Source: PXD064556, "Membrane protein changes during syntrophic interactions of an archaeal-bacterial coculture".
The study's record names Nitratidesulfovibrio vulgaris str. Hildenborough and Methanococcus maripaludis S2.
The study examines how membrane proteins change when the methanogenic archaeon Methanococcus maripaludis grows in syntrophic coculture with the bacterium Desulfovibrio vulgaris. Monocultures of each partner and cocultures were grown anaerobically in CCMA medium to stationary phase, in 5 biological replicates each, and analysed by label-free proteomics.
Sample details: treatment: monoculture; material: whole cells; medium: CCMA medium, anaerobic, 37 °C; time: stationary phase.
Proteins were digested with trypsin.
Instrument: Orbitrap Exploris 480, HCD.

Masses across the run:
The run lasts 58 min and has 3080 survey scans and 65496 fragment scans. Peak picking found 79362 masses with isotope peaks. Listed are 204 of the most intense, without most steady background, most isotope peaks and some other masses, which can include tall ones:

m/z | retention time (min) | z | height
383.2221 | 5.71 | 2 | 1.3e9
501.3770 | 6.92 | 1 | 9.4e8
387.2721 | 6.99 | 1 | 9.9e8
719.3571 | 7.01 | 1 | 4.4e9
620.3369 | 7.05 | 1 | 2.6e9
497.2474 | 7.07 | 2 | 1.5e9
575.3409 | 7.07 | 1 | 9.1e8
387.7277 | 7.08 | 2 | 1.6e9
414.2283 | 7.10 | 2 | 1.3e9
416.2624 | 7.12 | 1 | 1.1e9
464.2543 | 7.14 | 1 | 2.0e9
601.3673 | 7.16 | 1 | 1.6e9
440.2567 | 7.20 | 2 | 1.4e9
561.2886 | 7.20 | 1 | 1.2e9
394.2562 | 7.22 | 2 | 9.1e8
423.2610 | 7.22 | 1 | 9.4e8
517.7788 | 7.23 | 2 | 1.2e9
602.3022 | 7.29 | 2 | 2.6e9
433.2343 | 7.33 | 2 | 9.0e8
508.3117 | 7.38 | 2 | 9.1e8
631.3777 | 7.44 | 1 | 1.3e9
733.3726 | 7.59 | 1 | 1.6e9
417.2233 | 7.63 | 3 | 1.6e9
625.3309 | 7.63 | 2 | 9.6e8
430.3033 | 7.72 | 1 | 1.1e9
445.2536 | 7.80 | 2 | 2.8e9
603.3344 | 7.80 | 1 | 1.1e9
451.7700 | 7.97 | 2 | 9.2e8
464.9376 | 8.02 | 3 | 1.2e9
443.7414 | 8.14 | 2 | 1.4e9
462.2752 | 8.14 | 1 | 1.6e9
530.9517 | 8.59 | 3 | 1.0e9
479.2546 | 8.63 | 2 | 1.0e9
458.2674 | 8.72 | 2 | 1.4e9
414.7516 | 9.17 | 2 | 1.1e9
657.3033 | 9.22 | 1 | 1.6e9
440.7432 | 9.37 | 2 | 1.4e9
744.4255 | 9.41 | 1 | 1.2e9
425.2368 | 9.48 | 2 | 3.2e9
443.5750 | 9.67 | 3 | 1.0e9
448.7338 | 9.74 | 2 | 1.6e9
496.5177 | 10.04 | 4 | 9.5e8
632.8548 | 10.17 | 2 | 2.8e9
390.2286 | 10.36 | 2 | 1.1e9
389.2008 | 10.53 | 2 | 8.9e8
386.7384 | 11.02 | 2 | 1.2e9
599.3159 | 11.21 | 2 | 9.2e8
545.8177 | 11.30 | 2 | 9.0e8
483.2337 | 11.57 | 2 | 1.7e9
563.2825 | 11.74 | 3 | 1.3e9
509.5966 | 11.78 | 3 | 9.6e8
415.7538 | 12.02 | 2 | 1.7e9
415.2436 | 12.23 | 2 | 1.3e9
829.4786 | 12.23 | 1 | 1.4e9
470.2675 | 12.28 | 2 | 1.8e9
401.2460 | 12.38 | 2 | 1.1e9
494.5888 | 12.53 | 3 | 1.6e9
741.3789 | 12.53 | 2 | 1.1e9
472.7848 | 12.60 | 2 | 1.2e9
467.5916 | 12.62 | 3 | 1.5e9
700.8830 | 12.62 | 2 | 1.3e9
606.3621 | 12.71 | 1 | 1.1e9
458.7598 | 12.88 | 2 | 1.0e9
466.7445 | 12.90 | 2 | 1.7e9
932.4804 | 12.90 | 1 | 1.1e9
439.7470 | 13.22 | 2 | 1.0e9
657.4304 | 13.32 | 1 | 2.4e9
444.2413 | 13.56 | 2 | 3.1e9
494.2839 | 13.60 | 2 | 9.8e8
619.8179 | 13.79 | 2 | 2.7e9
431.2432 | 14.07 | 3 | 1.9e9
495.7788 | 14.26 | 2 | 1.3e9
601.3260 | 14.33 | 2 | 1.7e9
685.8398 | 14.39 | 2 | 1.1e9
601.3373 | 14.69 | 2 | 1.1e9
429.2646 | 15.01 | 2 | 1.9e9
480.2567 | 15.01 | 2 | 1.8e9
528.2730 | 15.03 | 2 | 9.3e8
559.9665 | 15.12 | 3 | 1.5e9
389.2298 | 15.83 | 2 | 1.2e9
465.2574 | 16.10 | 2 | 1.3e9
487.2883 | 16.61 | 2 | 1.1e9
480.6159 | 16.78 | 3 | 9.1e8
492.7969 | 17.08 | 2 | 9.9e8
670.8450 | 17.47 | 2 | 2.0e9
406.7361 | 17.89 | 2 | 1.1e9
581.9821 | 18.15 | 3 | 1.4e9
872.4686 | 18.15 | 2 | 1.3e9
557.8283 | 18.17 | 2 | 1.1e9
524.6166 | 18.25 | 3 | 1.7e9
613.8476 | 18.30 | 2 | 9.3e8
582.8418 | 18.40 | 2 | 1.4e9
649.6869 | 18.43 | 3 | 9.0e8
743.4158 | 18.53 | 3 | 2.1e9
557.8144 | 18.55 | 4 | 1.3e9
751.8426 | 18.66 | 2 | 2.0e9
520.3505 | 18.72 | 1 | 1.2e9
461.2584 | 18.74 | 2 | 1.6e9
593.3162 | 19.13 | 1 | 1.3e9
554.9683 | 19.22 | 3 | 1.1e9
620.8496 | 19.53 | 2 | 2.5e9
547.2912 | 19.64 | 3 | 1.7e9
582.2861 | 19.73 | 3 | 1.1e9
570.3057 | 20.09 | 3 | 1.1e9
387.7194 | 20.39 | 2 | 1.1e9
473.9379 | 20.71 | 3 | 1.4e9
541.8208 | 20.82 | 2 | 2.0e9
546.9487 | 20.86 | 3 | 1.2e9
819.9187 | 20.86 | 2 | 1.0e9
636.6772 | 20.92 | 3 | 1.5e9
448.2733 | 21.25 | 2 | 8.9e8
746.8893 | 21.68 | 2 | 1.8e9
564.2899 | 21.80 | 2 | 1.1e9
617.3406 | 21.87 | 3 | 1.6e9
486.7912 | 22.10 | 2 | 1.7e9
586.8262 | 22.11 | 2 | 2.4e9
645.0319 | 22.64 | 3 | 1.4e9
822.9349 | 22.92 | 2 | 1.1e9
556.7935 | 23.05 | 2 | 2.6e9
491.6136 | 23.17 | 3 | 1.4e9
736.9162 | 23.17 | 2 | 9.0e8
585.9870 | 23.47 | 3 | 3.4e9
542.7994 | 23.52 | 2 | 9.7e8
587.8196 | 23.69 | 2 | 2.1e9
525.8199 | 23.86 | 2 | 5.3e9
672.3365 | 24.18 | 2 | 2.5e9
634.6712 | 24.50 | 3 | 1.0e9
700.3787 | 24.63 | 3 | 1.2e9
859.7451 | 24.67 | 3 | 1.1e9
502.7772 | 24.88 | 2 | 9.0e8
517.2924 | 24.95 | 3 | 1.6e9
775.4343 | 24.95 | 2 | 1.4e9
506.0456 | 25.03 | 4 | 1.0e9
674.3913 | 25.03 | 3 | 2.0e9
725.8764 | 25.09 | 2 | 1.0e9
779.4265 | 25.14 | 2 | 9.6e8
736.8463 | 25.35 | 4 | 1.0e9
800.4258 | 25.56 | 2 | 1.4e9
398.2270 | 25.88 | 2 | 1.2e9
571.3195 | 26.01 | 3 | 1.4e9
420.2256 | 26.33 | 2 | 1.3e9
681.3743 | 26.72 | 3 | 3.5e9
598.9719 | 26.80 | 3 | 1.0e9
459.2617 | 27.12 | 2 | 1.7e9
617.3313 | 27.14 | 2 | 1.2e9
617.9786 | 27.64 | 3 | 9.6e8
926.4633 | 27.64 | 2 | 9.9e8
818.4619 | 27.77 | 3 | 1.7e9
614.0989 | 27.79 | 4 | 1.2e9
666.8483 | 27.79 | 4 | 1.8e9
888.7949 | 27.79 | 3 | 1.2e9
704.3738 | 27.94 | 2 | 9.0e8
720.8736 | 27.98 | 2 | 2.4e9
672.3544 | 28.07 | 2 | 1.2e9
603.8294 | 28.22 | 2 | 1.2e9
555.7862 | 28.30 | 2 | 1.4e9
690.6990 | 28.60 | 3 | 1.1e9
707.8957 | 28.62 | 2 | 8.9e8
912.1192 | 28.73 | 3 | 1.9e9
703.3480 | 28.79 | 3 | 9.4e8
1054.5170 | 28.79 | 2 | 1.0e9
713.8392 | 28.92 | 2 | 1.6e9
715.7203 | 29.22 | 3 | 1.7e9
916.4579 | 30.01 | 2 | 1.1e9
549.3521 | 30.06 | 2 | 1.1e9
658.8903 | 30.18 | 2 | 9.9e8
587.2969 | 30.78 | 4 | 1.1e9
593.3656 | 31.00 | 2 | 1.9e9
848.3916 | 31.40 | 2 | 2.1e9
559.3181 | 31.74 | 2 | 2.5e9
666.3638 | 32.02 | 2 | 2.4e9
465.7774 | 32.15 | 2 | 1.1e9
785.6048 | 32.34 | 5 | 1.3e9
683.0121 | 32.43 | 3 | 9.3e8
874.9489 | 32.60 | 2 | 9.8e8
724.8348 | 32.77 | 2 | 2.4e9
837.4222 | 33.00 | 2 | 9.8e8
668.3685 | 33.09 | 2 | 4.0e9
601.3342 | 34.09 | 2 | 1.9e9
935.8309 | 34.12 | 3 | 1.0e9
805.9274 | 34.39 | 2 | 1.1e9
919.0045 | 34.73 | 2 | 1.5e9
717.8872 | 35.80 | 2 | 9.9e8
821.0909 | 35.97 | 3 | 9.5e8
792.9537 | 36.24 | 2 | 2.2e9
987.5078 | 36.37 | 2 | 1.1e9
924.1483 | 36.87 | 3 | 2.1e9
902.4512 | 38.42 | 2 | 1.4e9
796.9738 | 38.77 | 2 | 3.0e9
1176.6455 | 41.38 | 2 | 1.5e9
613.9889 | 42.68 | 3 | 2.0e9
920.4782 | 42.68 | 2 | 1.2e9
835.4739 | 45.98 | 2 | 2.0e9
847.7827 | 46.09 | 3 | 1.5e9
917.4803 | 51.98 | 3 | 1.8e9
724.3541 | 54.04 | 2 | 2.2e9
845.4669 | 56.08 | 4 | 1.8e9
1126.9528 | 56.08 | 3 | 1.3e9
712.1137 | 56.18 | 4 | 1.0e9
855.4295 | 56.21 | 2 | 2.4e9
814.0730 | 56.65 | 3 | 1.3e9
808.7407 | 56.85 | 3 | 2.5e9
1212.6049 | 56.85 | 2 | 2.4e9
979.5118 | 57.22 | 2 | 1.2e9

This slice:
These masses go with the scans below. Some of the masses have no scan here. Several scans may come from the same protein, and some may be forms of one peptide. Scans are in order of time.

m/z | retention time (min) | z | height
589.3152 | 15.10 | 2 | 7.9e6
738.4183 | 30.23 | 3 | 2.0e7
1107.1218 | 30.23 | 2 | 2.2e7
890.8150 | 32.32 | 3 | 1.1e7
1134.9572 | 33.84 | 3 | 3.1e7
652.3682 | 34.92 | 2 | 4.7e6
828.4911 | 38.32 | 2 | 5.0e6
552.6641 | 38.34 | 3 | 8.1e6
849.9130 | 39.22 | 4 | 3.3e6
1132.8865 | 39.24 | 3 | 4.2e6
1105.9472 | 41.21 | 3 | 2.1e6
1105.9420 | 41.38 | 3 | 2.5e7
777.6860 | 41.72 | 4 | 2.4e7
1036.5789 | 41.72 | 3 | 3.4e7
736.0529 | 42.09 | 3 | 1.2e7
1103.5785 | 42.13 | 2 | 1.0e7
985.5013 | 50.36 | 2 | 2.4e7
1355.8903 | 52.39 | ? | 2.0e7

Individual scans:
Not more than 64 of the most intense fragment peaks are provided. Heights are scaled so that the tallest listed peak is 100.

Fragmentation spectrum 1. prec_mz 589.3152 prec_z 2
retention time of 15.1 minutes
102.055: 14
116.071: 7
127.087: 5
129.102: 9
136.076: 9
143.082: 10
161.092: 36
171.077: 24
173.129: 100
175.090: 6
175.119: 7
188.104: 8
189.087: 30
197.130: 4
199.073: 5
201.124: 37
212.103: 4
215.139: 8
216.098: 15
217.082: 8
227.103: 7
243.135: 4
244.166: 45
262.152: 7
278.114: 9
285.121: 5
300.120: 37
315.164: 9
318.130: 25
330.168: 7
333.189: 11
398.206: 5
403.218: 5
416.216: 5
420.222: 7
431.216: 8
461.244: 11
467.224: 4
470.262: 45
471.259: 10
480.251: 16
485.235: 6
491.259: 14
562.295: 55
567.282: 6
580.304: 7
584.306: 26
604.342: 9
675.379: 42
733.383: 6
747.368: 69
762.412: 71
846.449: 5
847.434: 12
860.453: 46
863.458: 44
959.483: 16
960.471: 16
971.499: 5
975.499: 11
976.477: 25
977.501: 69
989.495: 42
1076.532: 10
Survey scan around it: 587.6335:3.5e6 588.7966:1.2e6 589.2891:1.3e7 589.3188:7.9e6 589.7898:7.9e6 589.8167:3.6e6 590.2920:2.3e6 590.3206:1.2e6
Peak labels: {"y1+ +R": 175.119, "y2+ +S": 262.152, "y3+ +A": 333.189, "y4+ +Q": 461.244, "y5+ +T": 562.295, "y6+ +I": 675.379, "y7+ +S": 762.412, "y8+ +T": 863.458, "y9+ +N": 977.501, "b2+ +SL": 201.124, "b3+ +N": 315.164, "b4+ +T": 416.216, "y9-H2O+": 959.483, "y9-NH3+": 960.471, "y9-H2O++": 480.251, "b4-H2O+": 398.206, "b5-H2O+": 485.235, "a2+": 173.129, "precursor-H2O++": 580.304, "int TS-CO": 161.092, "int TS-H2O": 171.077, "int NT-CO": 188.104, "int TS": 189.087, "int IT-H2O": 197.130, "int IT": 215.139, "int NT": 216.098, "int TSIT": 403.218}
Leading candidate: SLNTSITQASR [confident]

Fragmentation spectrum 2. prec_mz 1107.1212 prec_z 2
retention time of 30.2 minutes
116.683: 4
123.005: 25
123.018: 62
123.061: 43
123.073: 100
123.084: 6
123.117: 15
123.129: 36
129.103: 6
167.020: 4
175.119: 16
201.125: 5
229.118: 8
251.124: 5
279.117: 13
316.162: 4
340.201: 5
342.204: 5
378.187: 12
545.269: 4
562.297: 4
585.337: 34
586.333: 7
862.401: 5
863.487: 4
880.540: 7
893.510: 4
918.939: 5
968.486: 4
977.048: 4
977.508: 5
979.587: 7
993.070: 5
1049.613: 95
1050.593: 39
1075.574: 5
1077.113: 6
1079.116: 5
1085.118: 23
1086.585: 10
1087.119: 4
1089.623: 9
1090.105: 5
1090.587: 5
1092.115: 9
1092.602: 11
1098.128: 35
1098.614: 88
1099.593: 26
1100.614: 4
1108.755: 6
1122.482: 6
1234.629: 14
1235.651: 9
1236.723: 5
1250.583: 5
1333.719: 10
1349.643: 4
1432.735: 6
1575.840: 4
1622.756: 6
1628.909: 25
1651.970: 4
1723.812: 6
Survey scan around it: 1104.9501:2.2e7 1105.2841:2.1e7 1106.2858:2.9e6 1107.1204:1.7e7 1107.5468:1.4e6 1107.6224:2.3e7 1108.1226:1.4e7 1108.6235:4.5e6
Relative to scan 1, this peptide measures about 1035.61 Da heavier. Recurring here: scan 1's y1+, y5+ and y9+. Shifted by that mass: scan 1's b2+ to 1236.723 (b12+ here).
Peak labels: {"y1+ +R": 175.119, "y5+": 562.297, "y9+": 977.508, "y10+ +L": 1090.587, "y12+ +GS": 1234.629, "y13+ +V": 1333.719, "y16+ +PVV": 1628.909, "y19++ +LSR": 993.070, "y20++ +I": 1049.613, "b2+ +DI": 229.118, "b3+ +L": 342.204, "b5+ +SR": 585.337, "b8+ +PVV": 880.540, "b9+ +V": 979.587, "b12+ +GSL": 1236.723, "b16+": 1651.970, "y3-NH3+": 316.162, "y5-NH3+": 545.269, "b8-NH3+": 863.487, "a2+": 201.125, "precursor-H2O++": 1098.128, "precursor-NH3++": 1098.614}
Leading candidate: DILSRPVVVGSLNTSITQASR [confident]

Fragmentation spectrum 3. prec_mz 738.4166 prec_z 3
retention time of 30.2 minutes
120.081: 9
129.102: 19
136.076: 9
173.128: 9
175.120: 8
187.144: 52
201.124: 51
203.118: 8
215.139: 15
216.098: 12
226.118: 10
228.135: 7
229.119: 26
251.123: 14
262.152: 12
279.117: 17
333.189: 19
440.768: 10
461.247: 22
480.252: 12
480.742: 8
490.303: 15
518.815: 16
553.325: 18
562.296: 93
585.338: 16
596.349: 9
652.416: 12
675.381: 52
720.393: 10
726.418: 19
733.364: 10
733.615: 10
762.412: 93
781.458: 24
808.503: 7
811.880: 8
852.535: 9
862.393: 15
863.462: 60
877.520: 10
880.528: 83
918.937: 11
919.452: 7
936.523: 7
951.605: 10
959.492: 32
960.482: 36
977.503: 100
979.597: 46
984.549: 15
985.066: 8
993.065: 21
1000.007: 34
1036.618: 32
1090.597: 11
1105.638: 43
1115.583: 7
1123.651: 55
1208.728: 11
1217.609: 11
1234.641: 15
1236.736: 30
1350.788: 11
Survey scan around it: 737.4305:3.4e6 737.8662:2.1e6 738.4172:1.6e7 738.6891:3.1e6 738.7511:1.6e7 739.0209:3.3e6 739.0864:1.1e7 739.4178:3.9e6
Same neutral mass as scan 2, at another charge and at about the same time. Recurring here: scan 2's b9+, b12+, y1+, y5+, y9+, y10+, y12+ and y19++.
Peak labels: {"y1+ +R": 175.120, "y2+ +S": 262.152, "y3+ +A": 333.189, "y4+ +Q": 461.247, "y5+ +T": 562.296, "y6+ +I": 675.381, "y7+ +S": 762.412, "y8+ +T": 863.462, "y9+ +N": 977.503, "y10+ +L": 1090.597, "y12+ +GS": 1234.641, "y18++": 936.523, "y19++ +L": 993.065, "b2+ +DI": 229.119, "b5+ +LSR": 585.338, "b7+ +PV": 781.458, "b8+ +V": 880.528, "b8++": 440.768, "b9+ +V": 979.597, "b9++": 490.303, "b10+ +G": 1036.618, "b10++": 518.815, "b11+ +S": 1123.651, "b12+ +L": 1236.736, "b13+ +N": 1350.788, "b14++ +T": 726.418, "y9-H2O+": 959.492, "y9-NH3+": 960.482, "y9-H2O++": 480.252, "y9-NH3++": 480.742, "y12-NH3+": 1217.609, "y19-NH3++": 984.549, "b11-H2O+": 1105.638, "b11-H2O++": 553.325, "a2+": 201.124, "a8+": 852.535, "a9+": 951.605, "int IT-CO": 187.144, "int IT": 215.139, "int NT": 216.098, "int LN": 228.135}
Leading candidate: DILSRPVVVGSLNTSITQASR [confident]

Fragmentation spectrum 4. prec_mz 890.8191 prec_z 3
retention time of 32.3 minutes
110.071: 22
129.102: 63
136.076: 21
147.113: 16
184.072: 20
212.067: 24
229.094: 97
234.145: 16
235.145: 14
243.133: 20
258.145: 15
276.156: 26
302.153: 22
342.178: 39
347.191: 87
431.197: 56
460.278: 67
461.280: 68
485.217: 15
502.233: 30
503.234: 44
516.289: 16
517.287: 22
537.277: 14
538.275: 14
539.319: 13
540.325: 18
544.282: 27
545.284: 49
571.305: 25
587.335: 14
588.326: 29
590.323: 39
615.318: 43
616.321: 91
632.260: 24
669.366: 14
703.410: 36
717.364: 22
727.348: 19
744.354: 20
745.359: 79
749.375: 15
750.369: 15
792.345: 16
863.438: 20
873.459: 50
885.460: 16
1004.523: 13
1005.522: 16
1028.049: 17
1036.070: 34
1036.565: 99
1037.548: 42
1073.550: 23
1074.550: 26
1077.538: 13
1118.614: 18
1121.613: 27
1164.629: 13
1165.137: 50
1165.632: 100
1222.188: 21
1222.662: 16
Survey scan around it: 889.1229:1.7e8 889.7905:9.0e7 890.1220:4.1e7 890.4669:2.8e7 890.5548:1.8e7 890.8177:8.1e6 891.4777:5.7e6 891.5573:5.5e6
Peak labels: {"y1+ +K": 147.113, "y2+ +S": 234.145, "y7+": 749.375, "y10+ +GVV": 1004.523, "b2+ +NN": 229.094, "b3+ +I": 342.178, "y1-H2O+": 129.102, "b2-NH3+": 212.067, "y10+ isotope": 1005.522}
Leading candidate: NNISGLPVVDSNNKVLGVVSAEDISK picked at isotope +2 [tentative]; else NNISGLPVVDSNN(deam)KVLGVVSAEDISK picked at isotope +1 [doubtful]

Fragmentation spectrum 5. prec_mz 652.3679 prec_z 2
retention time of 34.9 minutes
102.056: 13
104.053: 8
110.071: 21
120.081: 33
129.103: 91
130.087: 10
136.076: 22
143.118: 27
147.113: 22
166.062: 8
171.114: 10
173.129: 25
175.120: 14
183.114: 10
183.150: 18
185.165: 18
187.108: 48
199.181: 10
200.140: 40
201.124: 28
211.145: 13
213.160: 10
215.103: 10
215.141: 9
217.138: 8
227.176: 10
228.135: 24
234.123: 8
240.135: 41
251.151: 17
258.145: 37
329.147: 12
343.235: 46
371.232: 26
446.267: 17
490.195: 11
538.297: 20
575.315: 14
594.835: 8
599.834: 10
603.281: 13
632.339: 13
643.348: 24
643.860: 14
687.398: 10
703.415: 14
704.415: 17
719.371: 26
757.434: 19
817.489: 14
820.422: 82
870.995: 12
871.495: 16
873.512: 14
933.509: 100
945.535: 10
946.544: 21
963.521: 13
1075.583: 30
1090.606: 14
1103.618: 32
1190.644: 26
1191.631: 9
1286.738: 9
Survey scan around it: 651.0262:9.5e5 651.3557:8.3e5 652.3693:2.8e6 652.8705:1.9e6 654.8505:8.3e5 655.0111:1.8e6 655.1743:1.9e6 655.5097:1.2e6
Peak labels: {"y1+ +K": 147.113, "y4+ +DIA": 446.267, "y5+ +W": 632.339, "y6+ +S": 719.371, "y7+ +T": 820.422, "y8+ +I": 933.509, "y10+ +GI": 1103.618, "y11+ +S": 1190.644, "b2+ +LS": 201.124, "b3+ +G": 258.145, "b4+ +I": 371.232, "y1-H2O+": 129.103, "y1-NH3+": 130.087, "y2-H2O+": 200.140, "b2-H2O+": 183.114, "b3-H2O+": 240.135, "a2+": 173.129, "a4+": 343.235, "precursor-NH3++": 643.860, "int TSWD": 490.195}
Leading candidate: LSGIITSWDIAK [confident]

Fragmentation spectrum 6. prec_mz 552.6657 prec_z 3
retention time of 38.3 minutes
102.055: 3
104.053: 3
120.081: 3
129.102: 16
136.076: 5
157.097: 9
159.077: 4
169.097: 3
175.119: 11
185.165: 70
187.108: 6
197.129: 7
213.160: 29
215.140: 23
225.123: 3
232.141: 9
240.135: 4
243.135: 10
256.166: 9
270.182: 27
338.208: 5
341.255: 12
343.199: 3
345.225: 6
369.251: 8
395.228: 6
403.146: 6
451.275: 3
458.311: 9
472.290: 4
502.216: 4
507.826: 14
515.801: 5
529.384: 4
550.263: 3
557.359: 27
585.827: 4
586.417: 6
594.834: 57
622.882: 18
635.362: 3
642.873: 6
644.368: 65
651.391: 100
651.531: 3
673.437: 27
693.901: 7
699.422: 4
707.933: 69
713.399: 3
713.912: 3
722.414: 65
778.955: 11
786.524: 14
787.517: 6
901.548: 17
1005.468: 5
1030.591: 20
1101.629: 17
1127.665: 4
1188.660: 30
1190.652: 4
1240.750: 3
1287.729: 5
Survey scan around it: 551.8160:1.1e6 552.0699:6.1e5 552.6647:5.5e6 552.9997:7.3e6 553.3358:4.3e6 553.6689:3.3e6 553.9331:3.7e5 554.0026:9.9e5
Peak labels: {"y1+ +R": 175.119, "y2+ +G": 232.141, "y3+ +I": 345.225, "y4+ +L": 458.311, "y6+ +SK": 673.437, "y7+ +I": 786.524, "y8+ +D": 901.548, "y8++": 451.275, "y9+ +E": 1030.591, "y9++": 515.801, "y10+ +A": 1101.629, "y11+ +S": 1188.660, "y11++": 594.834, "y12+ +V": 1287.729, "y12++": 644.368, "y13++ +V": 693.901, "y14++ +G": 722.414, "y15++ +L": 778.955, "b2+ +VL": 213.160, "b3+ +G": 270.182, "b4+ +V": 369.251, "y11-H2O++": 585.827, "y12-H2O++": 635.362, "a2+": 185.165, "a4+": 341.255, "int GV-CO": 129.102, "int GV": 157.097, "int SA": 159.077, "int VS-H2O": 169.097, "int VS": 187.108, "int GVV": 256.166, "int GVVS": 343.199, "int SAED": 403.146, "imm E": 102.055}
Leading candidate: VLGVVSAEDISKLIGR [confident]

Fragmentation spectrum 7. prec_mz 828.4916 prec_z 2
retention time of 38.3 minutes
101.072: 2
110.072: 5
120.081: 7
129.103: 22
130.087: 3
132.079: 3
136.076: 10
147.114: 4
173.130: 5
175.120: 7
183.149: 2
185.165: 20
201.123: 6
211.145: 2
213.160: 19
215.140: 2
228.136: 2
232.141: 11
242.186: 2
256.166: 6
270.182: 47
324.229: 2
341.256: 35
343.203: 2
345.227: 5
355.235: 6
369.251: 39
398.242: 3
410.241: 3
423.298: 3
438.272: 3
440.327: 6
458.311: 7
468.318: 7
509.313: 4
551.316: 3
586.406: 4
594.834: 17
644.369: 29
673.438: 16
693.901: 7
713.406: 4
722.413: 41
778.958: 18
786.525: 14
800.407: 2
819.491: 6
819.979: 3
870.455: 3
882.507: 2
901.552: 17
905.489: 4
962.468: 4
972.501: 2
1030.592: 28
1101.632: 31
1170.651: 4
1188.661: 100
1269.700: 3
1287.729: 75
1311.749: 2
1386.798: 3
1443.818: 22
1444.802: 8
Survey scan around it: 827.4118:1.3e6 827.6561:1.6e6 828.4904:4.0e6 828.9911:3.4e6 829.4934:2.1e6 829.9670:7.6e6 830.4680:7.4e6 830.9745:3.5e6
The same neutral mass as scan 6, in a different charge state and at about the same time. Shared peaks include that scan's y10+, y11+, y11++, y12+, y12++, y13++, y14++ and y15++.
Peak labels: {"y1+ +R": 175.120, "y2+ +G": 232.141, "y3+ +I": 345.227, "y4+ +L": 458.311, "y5+ +K": 586.406, "y6+ +S": 673.438, "y7+ +I": 786.525, "y8+ +D": 901.552, "y9+ +E": 1030.592, "y10+ +A": 1101.632, "y10++": 551.316, "y11+ +S": 1188.661, "y11++": 594.834, "y12+ +V": 1287.729, "y12++": 644.369, "y13+ +V": 1386.798, "y13++": 693.901, "y14+ +G": 1443.818, "y14++": 722.413, "y15++ +L": 778.958, "b2+ +VL": 213.160, "b3+ +G": 270.182, "b4+ +V": 369.251, "b5+ +V": 468.318, "b9+": 870.455, "b13+": 1311.749, "y11-H2O+": 1170.651, "y14-H2O++": 713.406, "a2+": 185.165, "a3+": 242.186, "a4+": 341.256, "a5+": 440.327, "precursor-H2O++": 819.491, "precursor-NH3++": 819.979, "int IS-CO": 173.130, "int IS": 201.123, "int GVV": 256.166}
Leading candidate: VLGVVSAEDISKLIGR [confident]

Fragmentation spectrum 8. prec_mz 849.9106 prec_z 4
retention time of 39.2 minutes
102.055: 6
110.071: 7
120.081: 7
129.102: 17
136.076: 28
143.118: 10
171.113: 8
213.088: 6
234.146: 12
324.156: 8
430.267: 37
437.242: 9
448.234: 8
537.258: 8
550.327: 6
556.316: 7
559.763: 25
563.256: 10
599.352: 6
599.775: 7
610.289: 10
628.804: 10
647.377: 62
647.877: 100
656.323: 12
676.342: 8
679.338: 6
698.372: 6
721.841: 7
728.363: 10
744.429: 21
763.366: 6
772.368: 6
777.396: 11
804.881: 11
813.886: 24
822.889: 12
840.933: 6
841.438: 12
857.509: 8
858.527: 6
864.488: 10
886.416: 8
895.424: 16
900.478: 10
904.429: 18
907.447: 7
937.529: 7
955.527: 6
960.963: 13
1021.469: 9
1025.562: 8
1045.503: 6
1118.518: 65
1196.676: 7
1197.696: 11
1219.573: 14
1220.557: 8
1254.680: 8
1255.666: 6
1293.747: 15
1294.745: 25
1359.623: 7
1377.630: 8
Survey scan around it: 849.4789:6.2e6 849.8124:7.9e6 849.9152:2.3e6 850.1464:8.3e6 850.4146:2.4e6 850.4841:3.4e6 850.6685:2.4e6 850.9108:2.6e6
Peak labels: {"y4+": 448.234, "y5+ +D": 563.256, "y6+ +I": 676.342, "y7+ +T": 777.396, "y9+ +DE": 1021.469, "y10+ +P": 1118.518, "y10++": 559.763, "y11+ +T": 1219.573, "y11++": 610.289, "y13+ +SA": 1377.630, "b11++": 599.775, "b12++ +I": 656.323, "b13++ +M": 721.841, "b14++ +T": 772.368, "b15++ +T": 822.889, "b16++ +Y": 904.429, "b17++ +I": 960.963, "y13-H2O+": 1359.623, "b14-H2O++": 763.366, "b15-H2O++": 813.886, "b16-H2O++": 895.424, "b19-NH3++": 1045.503, "imm E": 102.055, "imm H": 110.071, "imm Y": 136.076}
Leading candidate: AMAQDKHSISEIMTTYIVSATPDETIDMAAR [confident]
Likely also present: AVSALNPTSIAVEPPELIGSGIPVSK [z=3] - b2+ 171.113, y2+ 234.146, y4+ 430.267, y8+ 744.429, b9+ 841.438, y9+ 857.509, b11+ 1025.562, y13+ 1293.747

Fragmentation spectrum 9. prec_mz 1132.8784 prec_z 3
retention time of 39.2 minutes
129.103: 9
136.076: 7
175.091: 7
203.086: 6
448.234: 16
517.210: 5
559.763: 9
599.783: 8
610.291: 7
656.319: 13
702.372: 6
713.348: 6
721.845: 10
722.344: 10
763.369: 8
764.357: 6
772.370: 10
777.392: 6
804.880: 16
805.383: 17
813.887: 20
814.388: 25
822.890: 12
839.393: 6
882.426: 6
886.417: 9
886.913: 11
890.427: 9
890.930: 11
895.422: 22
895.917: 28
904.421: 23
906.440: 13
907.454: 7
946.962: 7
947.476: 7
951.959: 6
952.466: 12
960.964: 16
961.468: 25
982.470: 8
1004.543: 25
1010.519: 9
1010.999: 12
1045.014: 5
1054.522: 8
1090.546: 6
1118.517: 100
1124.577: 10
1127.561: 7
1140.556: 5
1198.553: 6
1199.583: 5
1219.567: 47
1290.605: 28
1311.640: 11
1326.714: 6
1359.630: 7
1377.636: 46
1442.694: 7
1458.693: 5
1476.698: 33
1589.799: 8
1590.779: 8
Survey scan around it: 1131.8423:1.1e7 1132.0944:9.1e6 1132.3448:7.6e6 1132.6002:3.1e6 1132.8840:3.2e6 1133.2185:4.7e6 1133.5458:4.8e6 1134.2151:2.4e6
The same neutral mass as scan 8, at another charge and at about the same time. Shared peaks include that scan's b17++, y4+, y7+, y10+, y10++, y11+, y11++ and y13+.
Peak labels: {"y4+": 448.234, "y7+ +TID": 777.392, "y8+ +E": 906.440, "y10+ +PD": 1118.517, "y10++": 559.763, "y11+ +T": 1219.567, "y11++": 610.291, "y12+ +A": 1290.605, "y13+ +S": 1377.636, "y14+ +V": 1476.698, "y15+ +I": 1589.799, "b2+ +AM": 203.086, "b5+ +AQD": 517.210, "b9+": 982.470, "b11+ +SE": 1198.553, "b11++": 599.783, "b12+ +I": 1311.640, "b12++": 656.319, "b13+ +M": 1442.694, "b13++": 721.845, "b14++ +T": 772.370, "b15++ +T": 822.890, "b16++ +Y": 904.421, "b17++ +I": 960.964, "y13-H2O+": 1359.630, "y14-H2O+": 1458.693, "b7-H2O+": 764.357, "b14-H2O++": 763.369, "b15-H2O++": 813.887, "b15-NH3++": 814.388, "b16-H2O++": 895.422, "b16-NH3++": 895.917, "b17-H2O++": 951.959, "b17-NH3++": 952.466, "b19-H2O++": 1045.014, "a2+": 175.091, "imm Y": 136.076, "b13++ isotope": 722.344, "b17++ isotope": 961.468}
Leading candidate: AMAQDKHSISEIMTTYIVSATPDETIDMAAR [confident]

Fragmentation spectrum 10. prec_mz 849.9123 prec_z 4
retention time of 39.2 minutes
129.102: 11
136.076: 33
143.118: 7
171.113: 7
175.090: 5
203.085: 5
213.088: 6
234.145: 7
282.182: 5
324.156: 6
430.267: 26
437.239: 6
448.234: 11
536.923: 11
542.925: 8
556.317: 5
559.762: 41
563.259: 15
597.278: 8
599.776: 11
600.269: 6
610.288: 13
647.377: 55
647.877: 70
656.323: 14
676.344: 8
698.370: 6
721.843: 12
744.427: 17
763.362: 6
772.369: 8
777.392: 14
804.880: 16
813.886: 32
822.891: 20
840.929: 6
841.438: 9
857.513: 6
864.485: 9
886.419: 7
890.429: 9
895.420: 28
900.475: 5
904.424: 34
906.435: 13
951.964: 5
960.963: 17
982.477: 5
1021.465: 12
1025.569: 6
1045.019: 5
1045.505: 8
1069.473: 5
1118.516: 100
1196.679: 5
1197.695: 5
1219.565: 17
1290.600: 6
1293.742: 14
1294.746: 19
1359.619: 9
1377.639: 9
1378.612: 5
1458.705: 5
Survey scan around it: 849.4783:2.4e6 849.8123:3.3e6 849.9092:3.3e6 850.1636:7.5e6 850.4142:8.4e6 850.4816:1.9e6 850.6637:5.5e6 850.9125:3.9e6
The same neutral mass as scan 9, in a different charge state and at about the same time. Shared peaks include that scan's y7+, y8+, y10+, y10++, y11+, y11++, y12+ and y13+.
Peak labels: {"y4+": 448.234, "y5+ +D": 563.259, "y6+ +I": 676.344, "y7+ +T": 777.392, "y8+ +E": 906.435, "y9+ +D": 1021.465, "y10+ +P": 1118.516, "y10++": 559.762, "y11+ +T": 1219.565, "y11++": 610.288, "y12+ +A": 1290.600, "y13+ +S": 1377.639, "b2+ +AM": 203.085, "b9+": 982.477, "b11++ +SE": 599.776, "b12++ +I": 656.323, "b13++ +M": 721.843, "b14++ +T": 772.369, "b15++ +T": 822.891, "b16++ +Y": 904.424, "b17++ +I": 960.963, "y13-H2O+": 1359.619, "y14-H2O+": 1458.705, "b14-H2O++": 763.362, "b15-H2O++": 813.886, "b16-H2O++": 895.420, "b17-H2O++": 951.964, "b19-H2O++": 1045.019, "b19-NH3++": 1045.505, "a2+": 175.090, "int PD": 213.088, "imm Y": 136.076}
Leading candidate: AMAQDKHSISEIMTTYIVSATPDETIDMAAR [confident]
Likely also present: AVSALNPTSIAVEPPELIGSGIPVSK [z=3] - b2+ 171.113, y2+ 234.145, y4+ 430.267, y8+ 744.427, b9+ 841.438, y9+ 857.513, b11+ 1025.569, y13+ 1293.742

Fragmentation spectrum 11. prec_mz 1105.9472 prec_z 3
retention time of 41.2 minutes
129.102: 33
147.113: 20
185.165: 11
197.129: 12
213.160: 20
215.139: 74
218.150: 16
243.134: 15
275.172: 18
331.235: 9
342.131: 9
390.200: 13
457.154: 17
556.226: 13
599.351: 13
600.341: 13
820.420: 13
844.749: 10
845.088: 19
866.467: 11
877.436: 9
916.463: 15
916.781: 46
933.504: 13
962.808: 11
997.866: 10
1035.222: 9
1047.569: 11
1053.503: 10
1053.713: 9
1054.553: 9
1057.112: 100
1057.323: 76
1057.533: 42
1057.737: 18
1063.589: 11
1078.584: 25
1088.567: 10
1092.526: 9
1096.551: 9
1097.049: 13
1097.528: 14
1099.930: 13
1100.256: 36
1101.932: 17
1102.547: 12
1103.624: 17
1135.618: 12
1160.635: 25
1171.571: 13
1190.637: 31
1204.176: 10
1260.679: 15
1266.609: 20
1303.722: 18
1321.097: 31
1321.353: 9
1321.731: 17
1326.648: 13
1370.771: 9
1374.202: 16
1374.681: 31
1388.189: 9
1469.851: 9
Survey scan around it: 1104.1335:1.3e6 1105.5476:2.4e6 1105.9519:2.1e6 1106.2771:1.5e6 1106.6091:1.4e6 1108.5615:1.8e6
Against scan 5, the neutral mass is about 2012.10 Da heavier. Shared peaks include that scan's y1+, y7+, y8+, y10+ and y11+.
Peak labels: {"y1+ +K": 147.113, "y2+ +A": 218.150, "y3+ +I": 331.235, "y7+": 820.420, "y8+ +I": 933.504, "y10+ +GI": 1103.624, "y11+ +S": 1190.637, "y12+ +L": 1303.722, "y16++": 866.467, "y20++": 1078.584, "y23++ +NHL": 1260.679, "y28+++": 1035.222, "b2+ +VL": 213.160, "b9+": 1047.569, "b10+ +L": 1160.635, "b12+ +PI": 1370.771, "b13+ +V": 1469.851, "b19++": 1063.589, "b21++ +SG": 1135.618, "y1-H2O+": 129.102, "a2+": 185.165, "precursor-H2O+++": 1099.930, "precursor-NH3+++": 1100.256}
Leading candidate: VLIENNINHLPIVDENGKLSGIITSWDIAK [confident]

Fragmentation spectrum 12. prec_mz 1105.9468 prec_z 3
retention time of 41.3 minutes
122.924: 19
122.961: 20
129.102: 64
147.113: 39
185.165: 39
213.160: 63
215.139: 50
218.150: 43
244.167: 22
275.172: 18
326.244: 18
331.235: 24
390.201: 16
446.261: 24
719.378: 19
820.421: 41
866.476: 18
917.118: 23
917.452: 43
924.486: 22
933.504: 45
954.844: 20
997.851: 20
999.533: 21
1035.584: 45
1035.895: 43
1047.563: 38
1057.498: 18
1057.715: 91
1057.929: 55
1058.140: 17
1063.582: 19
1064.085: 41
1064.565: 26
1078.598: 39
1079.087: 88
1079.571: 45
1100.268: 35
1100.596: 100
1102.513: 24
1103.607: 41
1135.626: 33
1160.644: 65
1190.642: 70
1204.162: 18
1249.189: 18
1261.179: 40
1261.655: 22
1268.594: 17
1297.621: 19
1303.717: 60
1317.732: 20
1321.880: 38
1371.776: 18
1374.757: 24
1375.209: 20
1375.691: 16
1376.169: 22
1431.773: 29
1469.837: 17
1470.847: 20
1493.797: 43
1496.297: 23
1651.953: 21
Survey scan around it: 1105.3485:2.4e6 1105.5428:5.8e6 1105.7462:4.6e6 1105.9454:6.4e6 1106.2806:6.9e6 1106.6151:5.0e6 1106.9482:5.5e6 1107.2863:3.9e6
Same precursor as scan 11 and at about the same time. Recurring here: that scan's y3+, y7+, y8+, y10+, y11+, y12+, y16++ and y20++.
Peak labels: {"y1+ +K": 147.113, "y2+ +A": 218.150, "y3+ +I": 331.235, "y4+ +D": 446.261, "y6+ +SW": 719.378, "y7+ +T": 820.421, "y8+ +I": 933.504, "y10+ +GI": 1103.607, "y11+ +S": 1190.642, "y12+ +L": 1303.717, "y16++": 866.476, "y20++": 1078.598, "b2+ +VL": 213.160, "b3+ +I": 326.244, "b9+": 1047.563, "b10+ +L": 1160.644, "b13+ +PIV": 1469.837, "b19++": 1063.582, "b21++ +SG": 1135.626, "y1-H2O+": 129.102, "y14-H2O+": 1470.847, "a2+": 185.165, "precursor-NH3+++": 1100.268, "b19++ isotope": 1064.085, "precursor-NH3+++ isotope": 1100.596}
Leading candidate: VLIENNINHLPIVDENGKLSGIITSWDIAK [confident]

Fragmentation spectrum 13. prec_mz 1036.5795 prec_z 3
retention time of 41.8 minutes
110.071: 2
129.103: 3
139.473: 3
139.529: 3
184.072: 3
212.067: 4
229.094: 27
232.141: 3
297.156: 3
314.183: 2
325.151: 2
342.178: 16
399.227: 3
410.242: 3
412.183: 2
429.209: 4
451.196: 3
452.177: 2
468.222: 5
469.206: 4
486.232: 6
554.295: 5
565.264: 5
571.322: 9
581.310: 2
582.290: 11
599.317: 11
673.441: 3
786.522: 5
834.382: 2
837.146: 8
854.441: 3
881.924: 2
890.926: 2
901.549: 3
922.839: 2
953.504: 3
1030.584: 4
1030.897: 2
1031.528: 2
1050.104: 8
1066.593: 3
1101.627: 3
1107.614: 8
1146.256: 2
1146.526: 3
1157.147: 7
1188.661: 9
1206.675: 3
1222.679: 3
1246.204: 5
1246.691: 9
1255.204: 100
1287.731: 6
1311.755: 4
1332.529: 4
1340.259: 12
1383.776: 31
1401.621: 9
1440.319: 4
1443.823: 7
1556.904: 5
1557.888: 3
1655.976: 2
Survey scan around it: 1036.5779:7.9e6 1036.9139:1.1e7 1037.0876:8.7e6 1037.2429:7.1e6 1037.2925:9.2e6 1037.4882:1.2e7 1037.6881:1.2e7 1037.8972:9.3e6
Against scan 6, this peptide measures about 1451.74 Da heavier. Recurring here: scan 6's y2+, y6+, y7+, y8+, y9+, y10+, y11+ and y12+.
Peak labels: {"y2+ +GR": 232.141, "y6+": 673.441, "y7+ +I": 786.522, "y8+ +D": 901.549, "y9+ +E": 1030.584, "y10+ +A": 1101.627, "y11+ +S": 1188.661, "y12+ +V": 1287.731, "y14+ +GV": 1443.823, "y15+ +L": 1556.904, "y16+ +V": 1655.976, "y20++": 1050.104, "y21++ +D": 1107.614, "y22++ +V": 1157.147, "y23++ +V": 1206.675, "y24++ +P": 1255.204, "y25++ +L": 1311.755, "y26++ +G": 1340.259, "y27++ +S": 1383.776, "y28++ +I": 1440.319, "b2+ +NN": 229.094, "b3+ +I": 342.178, "b4+ +S": 429.209, "b5+ +G": 486.232, "b6+ +L": 599.317, "y24-H2O++": 1246.204, "y24-NH3++": 1246.691, "b2-NH3+": 212.067, "b3-NH3+": 325.151, "b4-NH3+": 412.183, "b5-H2O+": 468.222, "b5-NH3+": 469.206, "b6-H2O+": 581.310, "b6-NH3+": 582.290, "a3+": 314.183, "a6+": 571.322, "precursor-NH3+++": 1030.897}
Leading candidate: NNISGLPVVDSNNKVLGVVSAEDISKLIGR [confident]

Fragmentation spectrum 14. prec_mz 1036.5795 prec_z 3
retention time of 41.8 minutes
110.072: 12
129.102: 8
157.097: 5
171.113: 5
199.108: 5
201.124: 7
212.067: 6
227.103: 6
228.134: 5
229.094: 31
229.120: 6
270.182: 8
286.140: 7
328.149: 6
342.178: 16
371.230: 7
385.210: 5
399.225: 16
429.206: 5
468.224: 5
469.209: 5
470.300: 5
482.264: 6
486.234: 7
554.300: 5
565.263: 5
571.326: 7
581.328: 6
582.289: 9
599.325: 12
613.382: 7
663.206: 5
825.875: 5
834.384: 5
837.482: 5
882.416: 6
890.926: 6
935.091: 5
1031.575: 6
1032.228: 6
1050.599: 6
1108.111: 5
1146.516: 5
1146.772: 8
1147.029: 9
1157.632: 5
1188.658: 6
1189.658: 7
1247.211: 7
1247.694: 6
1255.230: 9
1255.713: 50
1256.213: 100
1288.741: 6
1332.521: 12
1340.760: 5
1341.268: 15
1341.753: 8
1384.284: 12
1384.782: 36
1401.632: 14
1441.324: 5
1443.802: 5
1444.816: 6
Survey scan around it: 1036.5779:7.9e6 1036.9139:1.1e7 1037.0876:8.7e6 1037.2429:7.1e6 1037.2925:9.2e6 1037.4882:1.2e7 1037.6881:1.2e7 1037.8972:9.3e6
Same precursor as scan 13 and at about the same time. Shared peaks include that scan's b2+, b3+, b4+, b5+, b6+, y11+ and y14+.
Peak labels: {"y11+": 1188.658, "y14+ +GVV": 1443.802, "b2+ +NN": 229.094, "b3+ +I": 342.178, "b4+ +S": 429.206, "b5+ +G": 486.234, "b6+ +L": 599.325, "b2-NH3+": 212.067, "b5-H2O+": 468.224, "b5-NH3+": 469.209, "b6-NH3+": 582.289, "y11+ isotope": 1189.658, "y14+ isotope": 1444.816}
Leading candidate: NNISGLPVVDSNNKVLGVVSAEDISKLIGR [tentative]

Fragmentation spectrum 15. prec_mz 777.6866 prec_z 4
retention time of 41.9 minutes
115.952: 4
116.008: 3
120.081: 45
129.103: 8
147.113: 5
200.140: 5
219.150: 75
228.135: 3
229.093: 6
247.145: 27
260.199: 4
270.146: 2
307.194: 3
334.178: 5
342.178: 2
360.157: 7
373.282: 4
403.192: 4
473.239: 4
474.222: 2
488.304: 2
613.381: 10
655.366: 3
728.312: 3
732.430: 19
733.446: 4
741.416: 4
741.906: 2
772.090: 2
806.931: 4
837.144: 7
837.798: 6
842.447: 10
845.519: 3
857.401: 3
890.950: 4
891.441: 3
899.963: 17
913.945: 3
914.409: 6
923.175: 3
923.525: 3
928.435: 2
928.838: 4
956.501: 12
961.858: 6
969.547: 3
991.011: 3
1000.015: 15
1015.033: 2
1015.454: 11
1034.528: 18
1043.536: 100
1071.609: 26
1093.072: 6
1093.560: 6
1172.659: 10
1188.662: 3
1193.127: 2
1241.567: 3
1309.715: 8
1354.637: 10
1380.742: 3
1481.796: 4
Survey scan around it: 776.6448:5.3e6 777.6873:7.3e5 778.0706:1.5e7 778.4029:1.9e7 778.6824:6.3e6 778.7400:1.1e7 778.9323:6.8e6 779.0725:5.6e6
The same neutral mass as scan 13, at another charge and at about the same time. Recurring here: scan 13's b2+, b3+ and y11+.
Peak labels: {"y11+": 1188.662, "y24+++": 837.144, "b2+ +NN": 229.093, "b3+ +I": 342.178}
Leading candidate: NNISGLPVVDSNNKVLGVVSAEDISKLIGR [tentative]
Likely also present: FVSSLDAMTAHTPEIPFDLIK [z=3] - y1+ 147.113, b2+ 247.145, y2+ 260.199, b3+ 334.178, y3+ 373.282, y4+ 488.304, y6+ 732.430, y9+ 1071.609, y10+ 1172.659, y11+ 1309.715, y13+ 1481.796

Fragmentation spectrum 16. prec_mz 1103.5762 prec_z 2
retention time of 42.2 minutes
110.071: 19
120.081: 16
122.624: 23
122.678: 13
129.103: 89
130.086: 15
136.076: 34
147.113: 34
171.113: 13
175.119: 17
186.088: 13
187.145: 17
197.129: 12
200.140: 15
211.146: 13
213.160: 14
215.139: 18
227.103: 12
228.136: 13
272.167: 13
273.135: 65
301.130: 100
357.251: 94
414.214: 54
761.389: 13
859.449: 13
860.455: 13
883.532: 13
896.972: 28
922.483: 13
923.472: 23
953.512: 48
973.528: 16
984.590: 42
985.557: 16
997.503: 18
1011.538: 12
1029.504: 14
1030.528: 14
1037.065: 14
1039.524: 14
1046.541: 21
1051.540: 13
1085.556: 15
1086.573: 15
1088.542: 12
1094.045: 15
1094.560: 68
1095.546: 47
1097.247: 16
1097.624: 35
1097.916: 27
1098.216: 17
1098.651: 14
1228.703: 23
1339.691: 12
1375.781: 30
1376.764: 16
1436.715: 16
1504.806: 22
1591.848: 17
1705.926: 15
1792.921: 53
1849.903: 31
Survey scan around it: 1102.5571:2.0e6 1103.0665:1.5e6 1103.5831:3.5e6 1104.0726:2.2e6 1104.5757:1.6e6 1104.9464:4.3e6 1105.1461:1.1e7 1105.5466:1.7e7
Peak labels: {"y1+ +K": 147.113, "y3+ +PL": 357.251, "y7+": 883.532, "y8+ +T": 984.590, "y10+ +ML": 1228.703, "y11+ +F": 1375.781, "y12+ +E": 1504.806, "y13+ +S": 1591.848, "y14+ +N": 1705.926, "y15+ +S": 1792.921, "y15++": 896.972, "y16++ +I": 953.512, "y17++ +W": 1046.541, "b2+ +NW": 301.130, "b3+ +I": 414.214, "b15+": 1849.903, "b17++ +PL": 1030.528, "y1-H2O+": 129.103, "y1-NH3+": 130.086, "a2+": 273.135, "precursor-H2O++": 1094.560, "int LT-CO": 187.145, "int LT-H2O": 197.129, "int PL": 211.146, "int LT": 215.139, "int EP": 227.103, "imm F": 120.081}
Leading candidate: NWISNSEFMLTQRLEPLK [confident]

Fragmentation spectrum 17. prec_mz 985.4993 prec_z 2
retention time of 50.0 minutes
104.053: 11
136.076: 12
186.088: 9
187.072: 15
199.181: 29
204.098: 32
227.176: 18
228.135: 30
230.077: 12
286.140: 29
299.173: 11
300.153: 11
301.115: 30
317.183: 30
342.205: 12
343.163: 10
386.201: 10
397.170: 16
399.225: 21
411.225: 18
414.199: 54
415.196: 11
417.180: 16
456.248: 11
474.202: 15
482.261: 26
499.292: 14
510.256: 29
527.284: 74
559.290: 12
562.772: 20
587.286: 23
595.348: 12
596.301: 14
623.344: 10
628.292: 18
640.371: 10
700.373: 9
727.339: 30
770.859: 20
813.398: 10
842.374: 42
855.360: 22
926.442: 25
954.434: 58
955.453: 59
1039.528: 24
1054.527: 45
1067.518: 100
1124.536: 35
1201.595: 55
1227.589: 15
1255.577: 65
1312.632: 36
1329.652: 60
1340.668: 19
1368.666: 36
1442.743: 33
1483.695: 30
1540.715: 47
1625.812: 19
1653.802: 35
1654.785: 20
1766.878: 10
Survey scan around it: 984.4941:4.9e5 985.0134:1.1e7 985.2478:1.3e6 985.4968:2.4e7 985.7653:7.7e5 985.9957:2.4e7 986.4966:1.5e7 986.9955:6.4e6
Peak labels: none made
Leading candidate: no reliable match
Part of the spectrum fits: IIDNAIQFVIDMNAYTK [z=2] - b2+ 227.176, b3+ 342.205, y3+ 411.225, b4+ 456.248, y4+ 482.261, b5+ 527.284, y5+ 596.301, b6+ 640.371, y7+ 842.374, y8+ 955.453, y9+ 1054.527, y10+ 1201.595, y11+ 1329.652, y12+ 1442.743

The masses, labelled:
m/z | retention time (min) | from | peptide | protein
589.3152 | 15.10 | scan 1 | SLNTSITQASR | CBS domain-containing protein (Q6LXJ1)
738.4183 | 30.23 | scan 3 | DILSRPVVVGSLNTSITQASR | CBS domain-containing protein (Q6LXJ1)
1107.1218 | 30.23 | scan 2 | DILSRPVVVGSLNTSITQASR | CBS domain-containing protein (Q6LXJ1)
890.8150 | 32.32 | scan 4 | NNISGLPVVDSNNKVLGVVSAEDISK picked at isotope +2 (uncertain) | CBS domain-containing protein (Q6LXJ1), if the peptide is right
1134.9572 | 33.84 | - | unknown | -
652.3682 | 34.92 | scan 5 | LSGIITSWDIAK | CBS domain-containing protein (Q6LXJ1)
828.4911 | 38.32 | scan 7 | VLGVVSAEDISKLIGR | CBS domain-containing protein (Q6LXJ1)
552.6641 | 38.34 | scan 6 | VLGVVSAEDISKLIGR | CBS domain-containing protein (Q6LXJ1)
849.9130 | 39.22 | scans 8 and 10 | AMAQDKHSISEIMTTYIVSATPDETIDMAAR | CBS domain-containing protein (Q6LXJ1)
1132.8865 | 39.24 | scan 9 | AMAQDKHSISEIMTTYIVSATPDETIDMAAR | CBS domain-containing protein (Q6LXJ1)
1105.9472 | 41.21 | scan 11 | VLIENNINHLPIVDENGKLSGIITSWDIAK | CBS domain-containing protein (Q6LXJ1)
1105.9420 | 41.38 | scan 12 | VLIENNINHLPIVDENGKLSGIITSWDIAK | CBS domain-containing protein (Q6LXJ1)
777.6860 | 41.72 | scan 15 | NNISGLPVVDSNNKVLGVVSAEDISKLIGR (uncertain) | CBS domain-containing protein (Q6LXJ1), if the peptide is right
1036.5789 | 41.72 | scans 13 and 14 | NNISGLPVVDSNNKVLGVVSAEDISKLIGR | CBS domain-containing protein (Q6LXJ1)
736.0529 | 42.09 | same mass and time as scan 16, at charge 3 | NWISNSEFMLTQRLEPLK | CBS domain-containing protein (Q6LXJ1)
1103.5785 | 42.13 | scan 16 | NWISNSEFMLTQRLEPLK | CBS domain-containing protein (Q6LXJ1)
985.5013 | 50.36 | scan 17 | unknown | -
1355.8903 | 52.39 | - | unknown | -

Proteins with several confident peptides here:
- Scans 1, 2, 3, 5, 6, 7, 8, 9, 10, 11, 12, 13 and 16: 8 peptides of CBS domain-containing protein (MMP1359, Q6LXJ1). These scans cover residues 359-376, 392-473 and 478-507 of its 513 residues. Scans 4, 14 and 15 may belong here too.